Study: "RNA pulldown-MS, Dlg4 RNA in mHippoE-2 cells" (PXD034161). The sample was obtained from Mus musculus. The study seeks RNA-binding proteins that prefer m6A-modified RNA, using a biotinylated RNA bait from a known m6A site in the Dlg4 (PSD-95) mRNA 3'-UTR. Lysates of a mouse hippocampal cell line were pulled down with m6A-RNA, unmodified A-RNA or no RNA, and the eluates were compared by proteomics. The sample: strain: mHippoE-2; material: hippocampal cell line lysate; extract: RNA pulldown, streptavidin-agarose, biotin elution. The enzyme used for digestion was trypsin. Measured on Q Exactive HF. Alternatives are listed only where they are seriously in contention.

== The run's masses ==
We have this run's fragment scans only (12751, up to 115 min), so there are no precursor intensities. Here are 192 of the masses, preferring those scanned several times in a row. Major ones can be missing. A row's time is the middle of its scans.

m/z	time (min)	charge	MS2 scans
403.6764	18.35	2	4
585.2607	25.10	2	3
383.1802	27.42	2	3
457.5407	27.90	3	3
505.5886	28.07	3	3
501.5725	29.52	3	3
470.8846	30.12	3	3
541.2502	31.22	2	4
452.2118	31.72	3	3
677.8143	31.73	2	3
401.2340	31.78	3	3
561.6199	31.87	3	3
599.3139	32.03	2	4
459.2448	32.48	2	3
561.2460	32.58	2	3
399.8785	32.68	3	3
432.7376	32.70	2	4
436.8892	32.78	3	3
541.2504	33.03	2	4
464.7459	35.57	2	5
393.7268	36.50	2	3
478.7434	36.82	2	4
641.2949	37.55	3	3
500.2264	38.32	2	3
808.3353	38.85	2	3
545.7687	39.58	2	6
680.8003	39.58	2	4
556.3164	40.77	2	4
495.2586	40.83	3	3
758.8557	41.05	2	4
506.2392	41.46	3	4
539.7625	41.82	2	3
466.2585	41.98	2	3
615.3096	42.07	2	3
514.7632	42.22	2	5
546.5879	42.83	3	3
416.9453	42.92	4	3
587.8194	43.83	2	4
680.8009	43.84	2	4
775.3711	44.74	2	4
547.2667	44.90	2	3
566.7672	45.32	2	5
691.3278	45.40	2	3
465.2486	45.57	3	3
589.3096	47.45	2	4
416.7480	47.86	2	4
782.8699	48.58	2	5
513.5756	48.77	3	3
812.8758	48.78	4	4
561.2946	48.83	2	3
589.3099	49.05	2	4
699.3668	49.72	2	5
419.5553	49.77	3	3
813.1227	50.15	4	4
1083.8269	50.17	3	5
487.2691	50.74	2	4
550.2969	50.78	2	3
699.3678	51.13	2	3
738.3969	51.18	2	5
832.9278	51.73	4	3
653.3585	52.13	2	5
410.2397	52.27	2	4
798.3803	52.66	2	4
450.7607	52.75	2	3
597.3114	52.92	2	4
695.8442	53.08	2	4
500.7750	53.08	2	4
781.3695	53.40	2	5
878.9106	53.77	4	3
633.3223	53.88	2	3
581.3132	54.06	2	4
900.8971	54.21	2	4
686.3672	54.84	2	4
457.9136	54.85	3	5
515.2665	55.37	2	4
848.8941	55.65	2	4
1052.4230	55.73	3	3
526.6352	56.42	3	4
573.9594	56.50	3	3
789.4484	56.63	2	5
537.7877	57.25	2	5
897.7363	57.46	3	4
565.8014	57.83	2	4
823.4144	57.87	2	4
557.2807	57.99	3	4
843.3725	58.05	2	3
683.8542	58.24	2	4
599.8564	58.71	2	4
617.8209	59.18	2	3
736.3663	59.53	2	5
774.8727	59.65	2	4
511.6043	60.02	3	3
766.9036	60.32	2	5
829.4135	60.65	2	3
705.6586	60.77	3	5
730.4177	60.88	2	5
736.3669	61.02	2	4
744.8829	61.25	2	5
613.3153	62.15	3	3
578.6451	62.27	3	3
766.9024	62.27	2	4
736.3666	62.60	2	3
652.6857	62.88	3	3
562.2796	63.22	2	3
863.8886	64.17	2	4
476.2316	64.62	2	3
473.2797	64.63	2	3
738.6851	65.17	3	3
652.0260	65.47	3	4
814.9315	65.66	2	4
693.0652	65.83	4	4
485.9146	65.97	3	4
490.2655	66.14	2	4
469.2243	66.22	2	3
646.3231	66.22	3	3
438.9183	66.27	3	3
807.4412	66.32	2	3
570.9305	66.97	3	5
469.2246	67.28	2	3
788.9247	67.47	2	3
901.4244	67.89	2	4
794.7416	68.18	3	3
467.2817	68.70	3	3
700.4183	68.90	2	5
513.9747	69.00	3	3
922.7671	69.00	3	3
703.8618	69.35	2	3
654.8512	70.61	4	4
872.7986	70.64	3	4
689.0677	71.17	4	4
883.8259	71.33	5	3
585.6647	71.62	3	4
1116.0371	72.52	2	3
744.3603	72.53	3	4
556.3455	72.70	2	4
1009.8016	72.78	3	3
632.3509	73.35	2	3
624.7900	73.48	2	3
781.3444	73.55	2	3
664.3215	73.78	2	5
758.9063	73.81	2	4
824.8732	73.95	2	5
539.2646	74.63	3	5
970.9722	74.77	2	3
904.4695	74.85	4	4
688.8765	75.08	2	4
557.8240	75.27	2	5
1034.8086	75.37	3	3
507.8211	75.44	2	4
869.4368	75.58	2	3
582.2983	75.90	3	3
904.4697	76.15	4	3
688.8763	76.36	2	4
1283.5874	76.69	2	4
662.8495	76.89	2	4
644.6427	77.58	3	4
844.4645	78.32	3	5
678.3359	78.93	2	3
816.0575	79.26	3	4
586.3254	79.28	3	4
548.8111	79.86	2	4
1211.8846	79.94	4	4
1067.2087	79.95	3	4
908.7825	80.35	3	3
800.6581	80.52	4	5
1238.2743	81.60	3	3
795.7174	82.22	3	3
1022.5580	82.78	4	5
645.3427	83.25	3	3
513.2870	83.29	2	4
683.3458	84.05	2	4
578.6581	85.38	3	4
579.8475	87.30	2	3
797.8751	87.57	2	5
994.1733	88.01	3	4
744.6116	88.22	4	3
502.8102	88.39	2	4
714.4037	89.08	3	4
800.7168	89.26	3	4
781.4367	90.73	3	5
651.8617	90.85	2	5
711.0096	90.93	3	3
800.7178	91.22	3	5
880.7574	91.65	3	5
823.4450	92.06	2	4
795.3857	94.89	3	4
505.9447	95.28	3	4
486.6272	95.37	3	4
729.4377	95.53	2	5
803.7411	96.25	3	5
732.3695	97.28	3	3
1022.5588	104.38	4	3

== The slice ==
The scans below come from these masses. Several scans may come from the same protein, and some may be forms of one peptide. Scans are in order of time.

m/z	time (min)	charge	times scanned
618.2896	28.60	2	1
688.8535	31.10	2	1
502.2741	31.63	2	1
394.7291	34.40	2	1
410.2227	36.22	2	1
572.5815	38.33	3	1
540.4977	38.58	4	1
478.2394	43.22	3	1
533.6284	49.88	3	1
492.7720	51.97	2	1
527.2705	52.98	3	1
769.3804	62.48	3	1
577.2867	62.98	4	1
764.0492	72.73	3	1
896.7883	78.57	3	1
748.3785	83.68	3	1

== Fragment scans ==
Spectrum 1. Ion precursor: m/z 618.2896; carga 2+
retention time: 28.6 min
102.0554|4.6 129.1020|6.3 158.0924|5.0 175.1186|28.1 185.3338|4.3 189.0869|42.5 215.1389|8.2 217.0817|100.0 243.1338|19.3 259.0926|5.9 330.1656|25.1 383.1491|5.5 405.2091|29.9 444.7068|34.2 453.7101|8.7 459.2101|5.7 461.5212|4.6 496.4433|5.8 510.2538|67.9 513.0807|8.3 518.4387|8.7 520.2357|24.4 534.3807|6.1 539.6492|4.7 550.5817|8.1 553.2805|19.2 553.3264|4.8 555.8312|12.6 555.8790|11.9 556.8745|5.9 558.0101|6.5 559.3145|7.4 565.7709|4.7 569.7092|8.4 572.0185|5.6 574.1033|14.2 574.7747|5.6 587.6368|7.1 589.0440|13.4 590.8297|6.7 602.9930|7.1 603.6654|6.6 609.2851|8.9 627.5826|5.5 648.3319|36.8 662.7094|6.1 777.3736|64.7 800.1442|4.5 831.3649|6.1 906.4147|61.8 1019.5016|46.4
Peptide: SELEEKDTER
Probability correct: 99%
Alternatives: none
Annotated peaks: 102.0554 = E immonium, 158.0924 = y1-NH3, 175.1186 = y1, 189.0869 = a2, 215.1389 = int. EL-CO, 217.0817 = b2, 243.1338 = int. EL, 259.0926 = int. EE, 330.1656 = b3, 405.2091 = y3, 444.7068 = y7-H2O++, 453.7101 = y7++, 459.2101 = b4, 510.2538 = y8++, 520.2357 = y4, 565.7709 = y9-H2O++, 574.7747 = y9++, 609.2851 = precursor-H2O++, 648.3319 = y5, 777.3736 = y6, 831.3649 = b7, 906.4147 = y7, 1019.5016 = y8

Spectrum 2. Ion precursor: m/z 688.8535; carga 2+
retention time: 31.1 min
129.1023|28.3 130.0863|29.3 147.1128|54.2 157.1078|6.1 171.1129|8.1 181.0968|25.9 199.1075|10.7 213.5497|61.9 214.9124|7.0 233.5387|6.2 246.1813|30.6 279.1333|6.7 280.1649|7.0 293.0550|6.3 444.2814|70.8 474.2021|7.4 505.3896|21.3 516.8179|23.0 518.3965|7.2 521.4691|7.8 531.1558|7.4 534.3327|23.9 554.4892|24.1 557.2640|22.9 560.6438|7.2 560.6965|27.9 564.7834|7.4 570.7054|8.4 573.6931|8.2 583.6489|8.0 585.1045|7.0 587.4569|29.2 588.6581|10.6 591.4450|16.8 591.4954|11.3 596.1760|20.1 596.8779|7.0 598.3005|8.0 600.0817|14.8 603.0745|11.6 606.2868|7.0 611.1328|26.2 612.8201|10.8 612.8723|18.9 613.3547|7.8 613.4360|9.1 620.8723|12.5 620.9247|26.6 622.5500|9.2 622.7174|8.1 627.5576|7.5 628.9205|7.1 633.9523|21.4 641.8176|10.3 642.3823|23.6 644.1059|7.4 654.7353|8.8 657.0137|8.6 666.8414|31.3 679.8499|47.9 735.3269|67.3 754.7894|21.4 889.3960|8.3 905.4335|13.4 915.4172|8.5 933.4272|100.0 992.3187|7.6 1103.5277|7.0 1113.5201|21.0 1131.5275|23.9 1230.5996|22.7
Peptide: RSSTSSEPTPTVK
Probability correct: 90%
Alternatives: none
Annotated peaks: 129.1023 = y1-H2O, 130.0863 = y1-NH3, 147.1128 = y1, 171.1129 = int. PT-CO, 181.0968 = int. PT-H2O, 199.1075 = int. PT, 246.1813 = y2, 444.2814 = y4, 557.2640 = b11-H2O++, 606.2868 = b6, 642.3823 = y6, 679.8499 = precursor-H2O++, 735.3269 = b7, 905.4335 = a9, 915.4172 = b9-H2O, 933.4272 = b9, 1103.5277 = a11, 1113.5201 = b11-H2O, 1131.5275 = b11, 1230.5996 = b12

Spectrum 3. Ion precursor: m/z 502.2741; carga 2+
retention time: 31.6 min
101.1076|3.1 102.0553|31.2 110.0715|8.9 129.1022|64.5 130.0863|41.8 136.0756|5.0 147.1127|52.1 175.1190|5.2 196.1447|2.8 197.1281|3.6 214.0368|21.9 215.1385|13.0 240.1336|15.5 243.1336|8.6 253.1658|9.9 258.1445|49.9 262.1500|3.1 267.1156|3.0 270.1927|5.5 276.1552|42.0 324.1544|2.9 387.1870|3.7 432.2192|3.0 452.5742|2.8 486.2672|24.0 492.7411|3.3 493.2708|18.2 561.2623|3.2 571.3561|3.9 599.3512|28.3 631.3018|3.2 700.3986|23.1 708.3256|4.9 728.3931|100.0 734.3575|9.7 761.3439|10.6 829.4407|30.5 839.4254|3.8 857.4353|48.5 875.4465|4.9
Peptide: LRSELEEK
Probability correct: 95%
Alternatives: none
Annotated peaks: 101.1076 = K immonium, 102.0553 = E immonium, 129.1022 = y1-H2O, 130.0863 = y1-NH3, 147.1127 = y1, 215.1385 = int. EL-CO, 243.1336 = int. EL, 253.1658 = b2-NH3, 258.1445 = y2-H2O, 270.1927 = b2, 276.1552 = y2, 387.1870 = y3-H2O, 486.2672 = b4, 493.2708 = precursor-H2O++, 571.3561 = a5, 599.3512 = b5, 700.3986 = a6, 728.3931 = b6, 734.3575 = y6, 829.4407 = a7, 839.4254 = b7-H2O, 857.4353 = b7

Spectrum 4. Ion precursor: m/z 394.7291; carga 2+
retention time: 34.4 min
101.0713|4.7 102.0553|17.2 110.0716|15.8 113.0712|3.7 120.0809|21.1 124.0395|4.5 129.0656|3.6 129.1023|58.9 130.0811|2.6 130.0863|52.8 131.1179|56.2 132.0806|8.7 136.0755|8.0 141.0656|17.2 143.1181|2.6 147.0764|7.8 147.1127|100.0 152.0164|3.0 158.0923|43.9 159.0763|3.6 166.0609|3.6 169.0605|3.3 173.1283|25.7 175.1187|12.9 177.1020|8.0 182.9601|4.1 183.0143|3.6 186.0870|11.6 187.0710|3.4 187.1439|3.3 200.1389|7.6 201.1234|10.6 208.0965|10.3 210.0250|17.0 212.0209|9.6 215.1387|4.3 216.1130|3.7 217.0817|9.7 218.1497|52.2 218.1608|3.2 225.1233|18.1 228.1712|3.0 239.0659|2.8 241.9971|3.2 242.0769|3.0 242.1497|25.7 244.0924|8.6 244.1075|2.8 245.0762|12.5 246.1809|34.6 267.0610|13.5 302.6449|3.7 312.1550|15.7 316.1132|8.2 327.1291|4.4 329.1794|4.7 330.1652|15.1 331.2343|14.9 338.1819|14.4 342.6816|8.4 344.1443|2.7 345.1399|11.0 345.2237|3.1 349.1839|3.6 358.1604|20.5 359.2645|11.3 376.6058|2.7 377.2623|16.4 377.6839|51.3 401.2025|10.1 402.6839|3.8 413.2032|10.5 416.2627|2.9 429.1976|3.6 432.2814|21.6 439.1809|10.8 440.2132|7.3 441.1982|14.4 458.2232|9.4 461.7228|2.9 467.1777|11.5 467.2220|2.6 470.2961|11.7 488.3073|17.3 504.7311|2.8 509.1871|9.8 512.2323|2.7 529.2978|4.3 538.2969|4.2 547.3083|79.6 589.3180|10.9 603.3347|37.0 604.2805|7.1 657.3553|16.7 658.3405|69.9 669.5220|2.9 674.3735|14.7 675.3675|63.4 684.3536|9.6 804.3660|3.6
Peptide: LQDTIAK
Probability correct: 99%
Alternatives: none
Annotated peaks: 101.0713 = Q immonium, 129.1023 = y1-H2O, 130.0863 = y1-NH3, 147.1127 = y1, 200.1389 = y2-H2O, 201.1234 = y2-NH3, 218.1497 = y2, 225.1233 = b2-NH3, 242.1497 = b2, 312.1550 = int. DTI-H2O, 327.1291 = int. QDT-H2O, 329.1794 = a3, 330.1652 = int. DTI, 331.2343 = y3, 345.1399 = int. QDT, 401.2025 = int. DTIA, 432.2814 = y4, 440.2132 = b4-H2O, 441.1982 = b4-NH3, 458.2232 = b4, 529.2978 = y5-H2O, 547.3083 = y5, 657.3553 = y6-H2O, 658.3405 = y6-NH3, 675.3675 = y6

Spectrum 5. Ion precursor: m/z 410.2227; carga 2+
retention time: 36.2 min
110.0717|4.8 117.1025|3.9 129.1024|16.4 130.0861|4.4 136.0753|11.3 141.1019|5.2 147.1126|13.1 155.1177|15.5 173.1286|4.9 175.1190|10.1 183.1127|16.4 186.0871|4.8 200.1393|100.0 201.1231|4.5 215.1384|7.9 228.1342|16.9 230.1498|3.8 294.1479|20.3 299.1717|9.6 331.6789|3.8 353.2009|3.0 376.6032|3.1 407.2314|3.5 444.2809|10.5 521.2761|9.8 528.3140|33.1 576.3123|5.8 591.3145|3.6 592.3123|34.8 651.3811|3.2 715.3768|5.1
Peptide: NIANIM[+15.9949]K
Probability correct: 99%
Alternatives: none
Annotated peaks: 129.1024 = y1-H2O, 130.0861 = y1-NH3, 147.1126 = y1, 186.0871 = int. AN, 200.1393 = a2, 228.1342 = b2, 230.1498 = y2-CH4SO, 294.1479 = y2, 299.1717 = b3, 353.2009 = y6++, 407.2314 = y3, 521.2761 = y4, 528.3140 = y5-CH4SO, 592.3123 = y5

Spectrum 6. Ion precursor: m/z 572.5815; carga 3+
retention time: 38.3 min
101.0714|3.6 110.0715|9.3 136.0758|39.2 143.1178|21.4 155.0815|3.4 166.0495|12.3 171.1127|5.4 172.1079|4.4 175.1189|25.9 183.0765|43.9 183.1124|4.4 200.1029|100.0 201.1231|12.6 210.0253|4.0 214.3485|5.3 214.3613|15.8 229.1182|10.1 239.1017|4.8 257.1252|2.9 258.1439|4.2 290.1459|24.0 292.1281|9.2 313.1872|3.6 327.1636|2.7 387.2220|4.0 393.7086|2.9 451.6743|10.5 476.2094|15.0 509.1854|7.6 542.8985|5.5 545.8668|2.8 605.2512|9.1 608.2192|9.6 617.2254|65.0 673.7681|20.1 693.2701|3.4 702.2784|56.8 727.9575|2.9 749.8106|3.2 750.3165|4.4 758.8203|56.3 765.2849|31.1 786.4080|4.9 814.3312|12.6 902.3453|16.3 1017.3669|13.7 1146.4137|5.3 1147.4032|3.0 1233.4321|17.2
Peptide: AQLGISEDHC[+57.0215]EGEDR
Probability correct: 99%
Alternatives: none
Annotated peaks: 101.0714 = Q immonium, 110.0715 = H immonium, 143.1178 = int. LG-CO, 171.1127 = int. LG, 172.1079 = a2, 175.1189 = y1, 183.0765 = b2-NH3, 183.1124 = int. IS-H2O, 200.1029 = b2, 201.1231 = int. IS, 258.1439 = int. GIS, 290.1459 = y2, 313.1872 = b3, 451.6743 = y7++, 476.2094 = y4, 509.1854 = y8++, 605.2512 = y5, 608.2192 = y10-H2O++, 617.2254 = y10++, 673.7681 = y11++, 693.2701 = y12-H2O++, 702.2784 = y12++, 749.8106 = y13-H2O++, 750.3165 = y13-H2O++ isotope, 758.8203 = y13++, 765.2849 = y6, 814.3312 = y14-NH3++, 902.3453 = y7, 1017.3669 = y8, 1146.4137 = y9

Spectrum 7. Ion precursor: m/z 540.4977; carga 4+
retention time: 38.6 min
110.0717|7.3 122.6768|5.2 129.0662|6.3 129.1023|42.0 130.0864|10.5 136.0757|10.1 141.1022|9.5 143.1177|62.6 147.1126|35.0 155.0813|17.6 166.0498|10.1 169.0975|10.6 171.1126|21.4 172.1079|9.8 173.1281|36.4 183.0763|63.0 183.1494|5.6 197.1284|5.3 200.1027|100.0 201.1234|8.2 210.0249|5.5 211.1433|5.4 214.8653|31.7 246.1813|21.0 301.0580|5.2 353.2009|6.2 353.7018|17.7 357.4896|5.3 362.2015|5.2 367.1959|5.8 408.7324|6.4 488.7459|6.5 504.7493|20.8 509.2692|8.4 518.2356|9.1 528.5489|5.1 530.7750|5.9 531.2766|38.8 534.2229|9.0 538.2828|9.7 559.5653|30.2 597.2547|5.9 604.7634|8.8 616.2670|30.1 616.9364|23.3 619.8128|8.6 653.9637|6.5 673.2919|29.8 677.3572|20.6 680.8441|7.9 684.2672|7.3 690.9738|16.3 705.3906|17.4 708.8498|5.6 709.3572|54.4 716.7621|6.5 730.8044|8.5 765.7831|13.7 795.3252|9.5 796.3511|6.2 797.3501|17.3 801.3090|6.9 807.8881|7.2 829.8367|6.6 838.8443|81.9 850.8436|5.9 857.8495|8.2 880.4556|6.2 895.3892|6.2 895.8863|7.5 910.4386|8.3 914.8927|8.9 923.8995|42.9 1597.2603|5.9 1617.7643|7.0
Against scan 6, the neutral mass is about 443.24 Da heavier. The peaks in common include that scan's b2. Shifted by that mass, divided by the ion's charge: scan 6's y7++ to 673.2919 (y11++ here), y8++ to 730.8044 (y12++ here), y10++ to 838.8443 (y14++ here), y11++ to 895.3892 (y15++ here), y12++ to 923.8995 (y16++ here).
Peptide: AQLGISEDHC[+57.0215]EGEDRSEVK
Probability correct: 99%
Alternatives: none
Annotated peaks: 110.0717 = H immonium, 129.1023 = y1-H2O, 130.0864 = y1-NH3, 143.1177 = int. LG-CO, 147.1126 = y1, 171.1126 = int. LG, 172.1079 = a2, 173.1281 = int. IS-CO, 183.0763 = b2-NH3, 200.1027 = b2, 201.1234 = int. IS, 246.1813 = y2, 367.1959 = y6++, 559.5653 = y14+++, 597.2547 = y15+++, 604.7634 = y10++, 616.2670 = y16+++, 653.9637 = y17+++, 673.2919 = y11++, 730.8044 = y12++, 795.3252 = y13++, 829.8367 = y14-H2O++, 838.8443 = y14++, 895.3892 = y15++, 895.8863 = y15++ isotope, 914.8927 = y16-H2O++, 923.8995 = y16++

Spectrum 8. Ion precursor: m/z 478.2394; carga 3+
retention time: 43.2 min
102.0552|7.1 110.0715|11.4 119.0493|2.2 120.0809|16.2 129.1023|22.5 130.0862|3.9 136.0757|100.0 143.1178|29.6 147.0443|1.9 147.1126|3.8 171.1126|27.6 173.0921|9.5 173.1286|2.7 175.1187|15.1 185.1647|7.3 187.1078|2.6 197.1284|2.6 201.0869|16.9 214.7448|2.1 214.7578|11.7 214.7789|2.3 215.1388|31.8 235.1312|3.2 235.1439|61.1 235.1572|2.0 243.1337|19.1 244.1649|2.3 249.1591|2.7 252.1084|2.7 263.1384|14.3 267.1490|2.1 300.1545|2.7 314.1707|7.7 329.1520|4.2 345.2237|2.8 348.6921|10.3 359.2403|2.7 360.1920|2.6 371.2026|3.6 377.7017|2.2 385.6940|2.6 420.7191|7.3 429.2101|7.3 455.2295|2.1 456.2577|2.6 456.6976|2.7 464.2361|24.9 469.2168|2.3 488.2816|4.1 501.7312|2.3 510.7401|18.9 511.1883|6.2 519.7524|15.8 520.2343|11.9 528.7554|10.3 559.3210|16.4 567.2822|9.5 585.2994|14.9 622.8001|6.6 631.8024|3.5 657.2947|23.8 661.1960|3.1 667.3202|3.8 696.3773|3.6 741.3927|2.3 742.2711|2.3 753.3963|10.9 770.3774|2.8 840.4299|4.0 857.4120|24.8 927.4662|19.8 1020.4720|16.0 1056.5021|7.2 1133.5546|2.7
Peptide: VAELYSIHNSGDK
Probability correct: 99%
Alternatives: none
Annotated peaks: 102.0552 = E immonium, 110.0715 = H immonium, 129.1023 = y1-H2O, 130.0862 = y1-NH3, 136.0757 = Y immonium, 143.1178 = a2, 147.1126 = y1, 171.1126 = b2, 173.0921 = int. AE-CO, 201.0869 = int. AE, 215.1388 = int. EL-CO, 243.1337 = int. EL, 252.1084 = y5-NH3++, 300.1545 = b3, 314.1707 = int. AEL, 329.1520 = y6++, 385.6940 = y7++, 429.2101 = y8++, 501.7312 = y9-H2O++, 510.7401 = y9++, 520.2343 = y5, 567.2822 = y10++, 622.8001 = y11-H2O++, 631.8024 = y11++, 657.2947 = y6, 667.3202 = y12++, 770.3774 = y7, 857.4120 = y8, 1020.4720 = y9, 1133.5546 = y10

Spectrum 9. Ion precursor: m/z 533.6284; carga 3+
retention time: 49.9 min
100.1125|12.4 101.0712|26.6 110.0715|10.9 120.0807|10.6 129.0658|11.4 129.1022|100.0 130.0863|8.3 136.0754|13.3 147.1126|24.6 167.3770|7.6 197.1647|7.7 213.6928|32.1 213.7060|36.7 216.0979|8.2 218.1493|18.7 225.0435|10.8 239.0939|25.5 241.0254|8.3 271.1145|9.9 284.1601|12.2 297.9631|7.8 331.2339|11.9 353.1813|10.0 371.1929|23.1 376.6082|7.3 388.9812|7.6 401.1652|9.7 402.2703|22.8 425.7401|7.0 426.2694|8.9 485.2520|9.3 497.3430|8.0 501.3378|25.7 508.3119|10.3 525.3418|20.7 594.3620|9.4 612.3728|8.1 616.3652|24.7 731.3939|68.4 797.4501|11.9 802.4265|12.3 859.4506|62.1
Peptide: KLPSVSQGAN[+0.9840]DVALAK
Probability correct: 99%
Alternatives: none
Annotated peaks: 101.0712 = Q immonium, 129.0658 = int. GA, 129.1022 = y1-H2O, 130.0863 = y1-NH3, 147.1126 = y1, 216.0979 = int. SQ, 218.1493 = y2, 284.1601 = int. PSV, 331.2339 = y3, 371.1929 = int. PSVS, 401.1652 = int. AN[+0.9840]DV, 402.2703 = y4, 425.7401 = b9-H2O++, 426.2694 = b4, 485.2520 = y10-H2O++, 497.3430 = a5, 501.3378 = y5, 508.3119 = b5-NH3, 525.3418 = b5, 594.3620 = b6-H2O, 612.3728 = b6, 616.3652 = y6, 731.3939 = y7, 797.4501 = b8, 802.4265 = y8, 859.4506 = y9

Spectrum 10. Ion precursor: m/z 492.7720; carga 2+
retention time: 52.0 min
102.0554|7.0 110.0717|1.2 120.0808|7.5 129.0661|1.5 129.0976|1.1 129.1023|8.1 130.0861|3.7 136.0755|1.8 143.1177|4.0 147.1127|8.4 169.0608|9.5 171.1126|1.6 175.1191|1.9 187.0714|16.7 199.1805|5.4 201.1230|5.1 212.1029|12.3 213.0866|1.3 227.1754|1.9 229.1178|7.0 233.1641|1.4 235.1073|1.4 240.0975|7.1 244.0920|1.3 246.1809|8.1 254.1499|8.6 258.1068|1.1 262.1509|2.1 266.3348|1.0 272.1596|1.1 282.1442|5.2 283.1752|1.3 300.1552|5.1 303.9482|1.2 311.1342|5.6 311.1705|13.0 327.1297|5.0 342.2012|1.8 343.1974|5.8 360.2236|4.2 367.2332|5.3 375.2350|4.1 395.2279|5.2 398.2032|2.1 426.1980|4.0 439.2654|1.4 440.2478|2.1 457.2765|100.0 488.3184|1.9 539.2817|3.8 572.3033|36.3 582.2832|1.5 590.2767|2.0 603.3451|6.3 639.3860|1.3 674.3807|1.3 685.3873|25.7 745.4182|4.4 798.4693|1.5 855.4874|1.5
Peptide: EGLLDPNVK
Probability correct: 99%
Alternatives: none
Annotated peaks: 102.0554 = a1, 129.1023 = y1-H2O, 130.0861 = y1-NH3, 143.1177 = int. GL-CO, 147.1127 = y1, 169.0608 = b2-H2O, 171.1126 = int. GL, 187.0714 = b2, 199.1805 = int. LL-CO, 201.1230 = int. LD-CO, 212.1029 = int. PN, 213.0866 = int. DP, 227.1754 = int. LL, 229.1178 = int. LD, 246.1809 = y2, 272.1596 = a3, 282.1442 = b3-H2O, 300.1552 = b3, 311.1705 = int. PNV, 327.1297 = int. DPN, 342.2012 = int. LLD, 343.1974 = y6++, 360.2236 = y3, 395.2279 = b4-H2O, 426.1980 = int. DPNV, 439.2654 = y4-H2O, 440.2478 = y4-NH3, 457.2765 = y4, 572.3033 = y5, 685.3873 = y6, 798.4693 = y7, 855.4874 = y8

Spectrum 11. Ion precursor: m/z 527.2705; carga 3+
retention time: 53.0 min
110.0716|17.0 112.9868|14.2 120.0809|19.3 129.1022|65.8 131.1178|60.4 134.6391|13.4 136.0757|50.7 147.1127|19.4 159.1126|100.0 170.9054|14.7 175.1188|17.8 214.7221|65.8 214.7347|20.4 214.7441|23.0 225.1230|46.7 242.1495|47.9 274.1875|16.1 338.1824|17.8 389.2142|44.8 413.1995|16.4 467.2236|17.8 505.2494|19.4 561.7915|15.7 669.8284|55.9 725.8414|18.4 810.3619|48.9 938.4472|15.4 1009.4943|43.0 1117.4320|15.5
Compared with scan 4, the neutral mass is about 791.35 Da heavier. Recurring here: that scan's b2. Moved by the same mass: scan 4's y1 to 938.4472 (y7 here), y2 to 1009.4943 (y8 here).
Peptide: LQDTIAKVEDEYR
Probability correct: 99%
Alternatives: none
Annotated peaks: 136.0757 = Y immonium, 175.1188 = y1, 225.1230 = b2-NH3, 242.1495 = b2, 338.1824 = y2, 467.2236 = y3, 505.2494 = y8++, 561.7915 = y9++, 669.8284 = y11++, 810.3619 = y6, 938.4472 = y7, 1009.4943 = y8

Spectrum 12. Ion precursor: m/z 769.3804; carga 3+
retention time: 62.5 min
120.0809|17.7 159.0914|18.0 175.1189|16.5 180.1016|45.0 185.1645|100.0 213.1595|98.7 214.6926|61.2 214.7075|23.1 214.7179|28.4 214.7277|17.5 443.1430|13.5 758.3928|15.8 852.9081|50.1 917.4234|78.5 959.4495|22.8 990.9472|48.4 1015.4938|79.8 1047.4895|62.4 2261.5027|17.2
Peptide: VILM[+15.9949]ESLC[+57.0215]QQSDKLEHFGR
Probability correct: 90%
Alternatives: none
Annotated peaks: 120.0809 = F immonium, 175.1189 = y1, 185.1645 = a2, 213.1595 = b2, 758.3928 = y6, 852.9081 = y14++, 917.4234 = y15++, 990.9472 = y16++, 1015.4938 = y17-CH4SO++, 1047.4895 = y17++

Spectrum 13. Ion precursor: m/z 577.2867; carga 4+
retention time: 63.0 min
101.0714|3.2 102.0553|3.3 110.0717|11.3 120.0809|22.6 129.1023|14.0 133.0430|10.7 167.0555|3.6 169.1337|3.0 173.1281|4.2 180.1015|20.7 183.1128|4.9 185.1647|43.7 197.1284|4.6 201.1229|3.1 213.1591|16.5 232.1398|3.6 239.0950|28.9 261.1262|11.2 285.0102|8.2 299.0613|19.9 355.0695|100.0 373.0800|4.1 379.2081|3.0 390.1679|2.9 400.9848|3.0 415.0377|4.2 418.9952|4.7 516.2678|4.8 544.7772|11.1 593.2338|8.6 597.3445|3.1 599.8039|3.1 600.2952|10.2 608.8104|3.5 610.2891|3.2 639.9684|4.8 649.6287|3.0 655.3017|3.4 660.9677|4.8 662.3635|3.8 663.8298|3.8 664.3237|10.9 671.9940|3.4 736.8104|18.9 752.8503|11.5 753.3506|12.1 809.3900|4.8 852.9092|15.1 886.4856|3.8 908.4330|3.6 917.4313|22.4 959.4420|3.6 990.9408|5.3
The same neutral mass as scan 12, in a different charge state. The peaks in common include scan 12's b2, y14++, y15++ and y16++.
Peptide: VILM[+15.9949]ESLC[+57.0215]QQSDKLEHFGR
Probability correct: 99%
Alternatives: none
Annotated peaks: 101.0714 = Q immonium, 102.0553 = E immonium, 110.0717 = H immonium, 120.0809 = F immonium, 133.0430 = C(cam) immonium, 185.1647 = a2, 213.1591 = b2, 232.1398 = y2, 379.2081 = y3, 390.1679 = int. LM[+15.9949]E, 516.2678 = y4, 544.7772 = y9++, 599.8039 = y10-H2O++, 600.2952 = y10-NH3++, 608.8104 = y10++, 660.9677 = y16+++, 663.8298 = y11-H2O++, 664.3237 = y11-NH3++, 752.8503 = y12++, 753.3506 = y12++ isotope, 809.3900 = y13++, 852.9092 = y14++, 886.4856 = y7, 917.4313 = y15++, 990.9408 = y16++

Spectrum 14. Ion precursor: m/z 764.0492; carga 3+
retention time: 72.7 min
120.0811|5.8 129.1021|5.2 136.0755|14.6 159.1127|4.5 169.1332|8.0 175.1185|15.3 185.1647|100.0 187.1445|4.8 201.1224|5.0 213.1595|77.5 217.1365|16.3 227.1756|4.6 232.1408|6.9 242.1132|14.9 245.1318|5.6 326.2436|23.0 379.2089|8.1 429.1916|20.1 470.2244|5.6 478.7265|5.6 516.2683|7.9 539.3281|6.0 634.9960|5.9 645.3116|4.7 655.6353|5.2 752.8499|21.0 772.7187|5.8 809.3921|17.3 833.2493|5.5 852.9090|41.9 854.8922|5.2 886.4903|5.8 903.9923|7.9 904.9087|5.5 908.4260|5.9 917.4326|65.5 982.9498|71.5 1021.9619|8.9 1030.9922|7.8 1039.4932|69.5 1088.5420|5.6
Relative to scan 13, this peptide measures about 15.99 Da lighter. Recurring here: that scan's y2, y3, y4, y7, y12++, y13++, y14++ and y15++. Moved by the same mass, divided by the ion's charge: that scan's y16++ to 982.9498, y16+++ to 655.6353.
Peptide: VILMESLC[+57.0215]QQSDKLEHFGR
Probability correct: 99%
Alternatives: none
Annotated peaks: 120.0811 = F immonium, 175.1185 = y1, 185.1647 = a2, 201.1224 = int. SL, 213.1595 = b2, 217.1365 = int. LM-CO, 227.1756 = int. IL, 232.1408 = y2, 245.1318 = int. LM, 326.2436 = b3, 379.2089 = y3, 516.2683 = y4, 645.3116 = y5, 655.6353 = y16+++, 752.8499 = y12++, 809.3921 = y13++, 852.9090 = y14++, 886.4903 = y7, 908.4260 = y15-H2O++, 917.4326 = y15++, 982.9498 = y16++, 1039.4932 = y17++, 1088.5420 = y9

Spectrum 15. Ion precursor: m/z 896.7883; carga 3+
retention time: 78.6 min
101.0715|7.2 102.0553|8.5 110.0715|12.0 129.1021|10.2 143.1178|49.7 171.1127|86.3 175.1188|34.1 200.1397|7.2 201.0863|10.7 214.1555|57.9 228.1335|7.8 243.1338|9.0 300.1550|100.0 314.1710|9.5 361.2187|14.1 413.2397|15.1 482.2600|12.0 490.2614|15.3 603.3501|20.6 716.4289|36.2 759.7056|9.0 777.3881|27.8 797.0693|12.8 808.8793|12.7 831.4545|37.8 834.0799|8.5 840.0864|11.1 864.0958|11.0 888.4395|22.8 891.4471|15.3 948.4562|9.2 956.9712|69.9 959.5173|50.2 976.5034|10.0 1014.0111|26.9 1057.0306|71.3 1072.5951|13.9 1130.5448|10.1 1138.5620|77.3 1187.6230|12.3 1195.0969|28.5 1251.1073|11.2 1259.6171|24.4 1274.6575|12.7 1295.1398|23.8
Compared with scan 8, the neutral mass is about 1255.65 Da heavier. Recurring here: scan 8's b2 and b3. Moved by the same mass, divided by the ion's charge: that scan's y6++ to 956.9712 (y17++ here), y8++ to 1057.0306 (y19++ here), y9++ to 1138.5620 (y20++ here), y10++ to 1195.0969 (y21++ here), y11++ to 1259.6171 (y22++ here).
Peptide: VAELYSIHNSGDKSDIQDLLESVR
Probability correct: 99%
Alternatives: none
Annotated peaks: 101.0715 = Q immonium, 102.0553 = E immonium, 110.0715 = H immonium, 143.1178 = a2, 171.1127 = b2, 175.1188 = y1, 201.0863 = int. AE, 243.1338 = int. EL, 300.1550 = b3, 314.1710 = int. AEL, 361.2187 = y3, 413.2397 = b4, 490.2614 = y4, 603.3501 = y5, 716.4289 = y6, 797.0693 = y21+++, 808.8793 = b15++, 831.4545 = y7, 840.0864 = y22+++, 888.4395 = y16++, 948.4562 = y17-NH3++, 956.9712 = y17++, 959.5173 = y8, 1057.0306 = y19++, 1072.5951 = y9, 1138.5620 = y20++, 1187.6230 = y10, 1195.0969 = y21++, 1251.1073 = y22-NH3++, 1259.6171 = y22++, 1274.6575 = y11, 1295.1398 = y23++

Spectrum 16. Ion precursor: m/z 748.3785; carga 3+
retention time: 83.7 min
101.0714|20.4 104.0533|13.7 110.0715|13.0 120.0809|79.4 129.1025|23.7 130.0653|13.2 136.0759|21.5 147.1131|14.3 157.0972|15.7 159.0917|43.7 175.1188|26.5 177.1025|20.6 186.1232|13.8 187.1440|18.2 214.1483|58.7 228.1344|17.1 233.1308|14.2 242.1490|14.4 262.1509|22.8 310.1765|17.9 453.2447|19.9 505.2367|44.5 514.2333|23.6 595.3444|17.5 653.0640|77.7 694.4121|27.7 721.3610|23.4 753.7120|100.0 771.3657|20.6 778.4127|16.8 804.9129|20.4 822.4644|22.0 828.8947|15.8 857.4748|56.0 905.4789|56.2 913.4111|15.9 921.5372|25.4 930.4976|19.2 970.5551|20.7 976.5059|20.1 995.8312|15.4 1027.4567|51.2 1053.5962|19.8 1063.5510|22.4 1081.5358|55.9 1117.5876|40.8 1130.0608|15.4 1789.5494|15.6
Peptide: TERPDWQNVM[+15.9949]LYVTAIYK
Probability correct: 99%
Alternatives: none
Annotated peaks: 101.0714 = Q immonium, 104.0533 = M immonium, 129.1025 = y1-H2O, 136.0759 = Y immonium, 147.1131 = y1, 159.0917 = W immonium, 310.1765 = y2, 505.2367 = b8-H2O++, 514.2333 = b8++, 595.3444 = y5, 694.4121 = y6, 721.3610 = y12-NH3++, 857.4748 = y7, 913.4111 = b7, 970.5551 = y8, 1027.4567 = b8, 1053.5962 = y9-CH4SO, 1117.5876 = y9

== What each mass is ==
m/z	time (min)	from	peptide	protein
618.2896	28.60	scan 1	SELEEKDTER	Specc1l
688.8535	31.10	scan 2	RSSTSSEPTPTVK	Specc1l
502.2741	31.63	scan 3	LRSELEEK	Specc1l
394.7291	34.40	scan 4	LQDTIAK	Specc1l
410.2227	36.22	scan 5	NIANIM[+15.9949]K	Eri3
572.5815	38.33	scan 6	AQLGISEDHC[+57.0215]EGEDR	Specc1l
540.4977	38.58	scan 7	AQLGISEDHC[+57.0215]EGEDRSEVK	Specc1l
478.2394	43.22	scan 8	VAELYSIHNSGDK	Specc1l
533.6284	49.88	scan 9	KLPSVSQGAN[+0.9840]DVALAK	Specc1l
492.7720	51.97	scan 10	EGLLDPNVK	Eri3
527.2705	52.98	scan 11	LQDTIAKVEDEYR	Specc1l
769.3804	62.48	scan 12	VILM[+15.9949]ESLC[+57.0215]QQSDKLEHFGR	Specc1l
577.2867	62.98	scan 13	VILM[+15.9949]ESLC[+57.0215]QQSDKLEHFGR	Specc1l
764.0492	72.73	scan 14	VILMESLC[+57.0215]QQSDKLEHFGR	Specc1l
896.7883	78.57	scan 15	VAELYSIHNSGDKSDIQDLLESVR	Specc1l
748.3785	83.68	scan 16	TERPDWQNVM[+15.9949]LYVTAIYK	Specc1l

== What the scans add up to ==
- Scans 1, 2, 3, 4, 6, 7, 8, 9, 11, 12, 13, 14, 15 and 16: 12 peptides of Cytospin-A (Specc1l, Q2KN98). These scans cover residues 137-152, 211-229, 444-462, 591-614, 641-653, 673-684, 831-843 and 1097-1114 of its 1118 residues.
- Scans 5 and 10: 2 peptides of ERI1 exoribonuclease 3 (Eri3, Q8C460). These scans cover residues 231-239 and 315-321 of its 337 residues.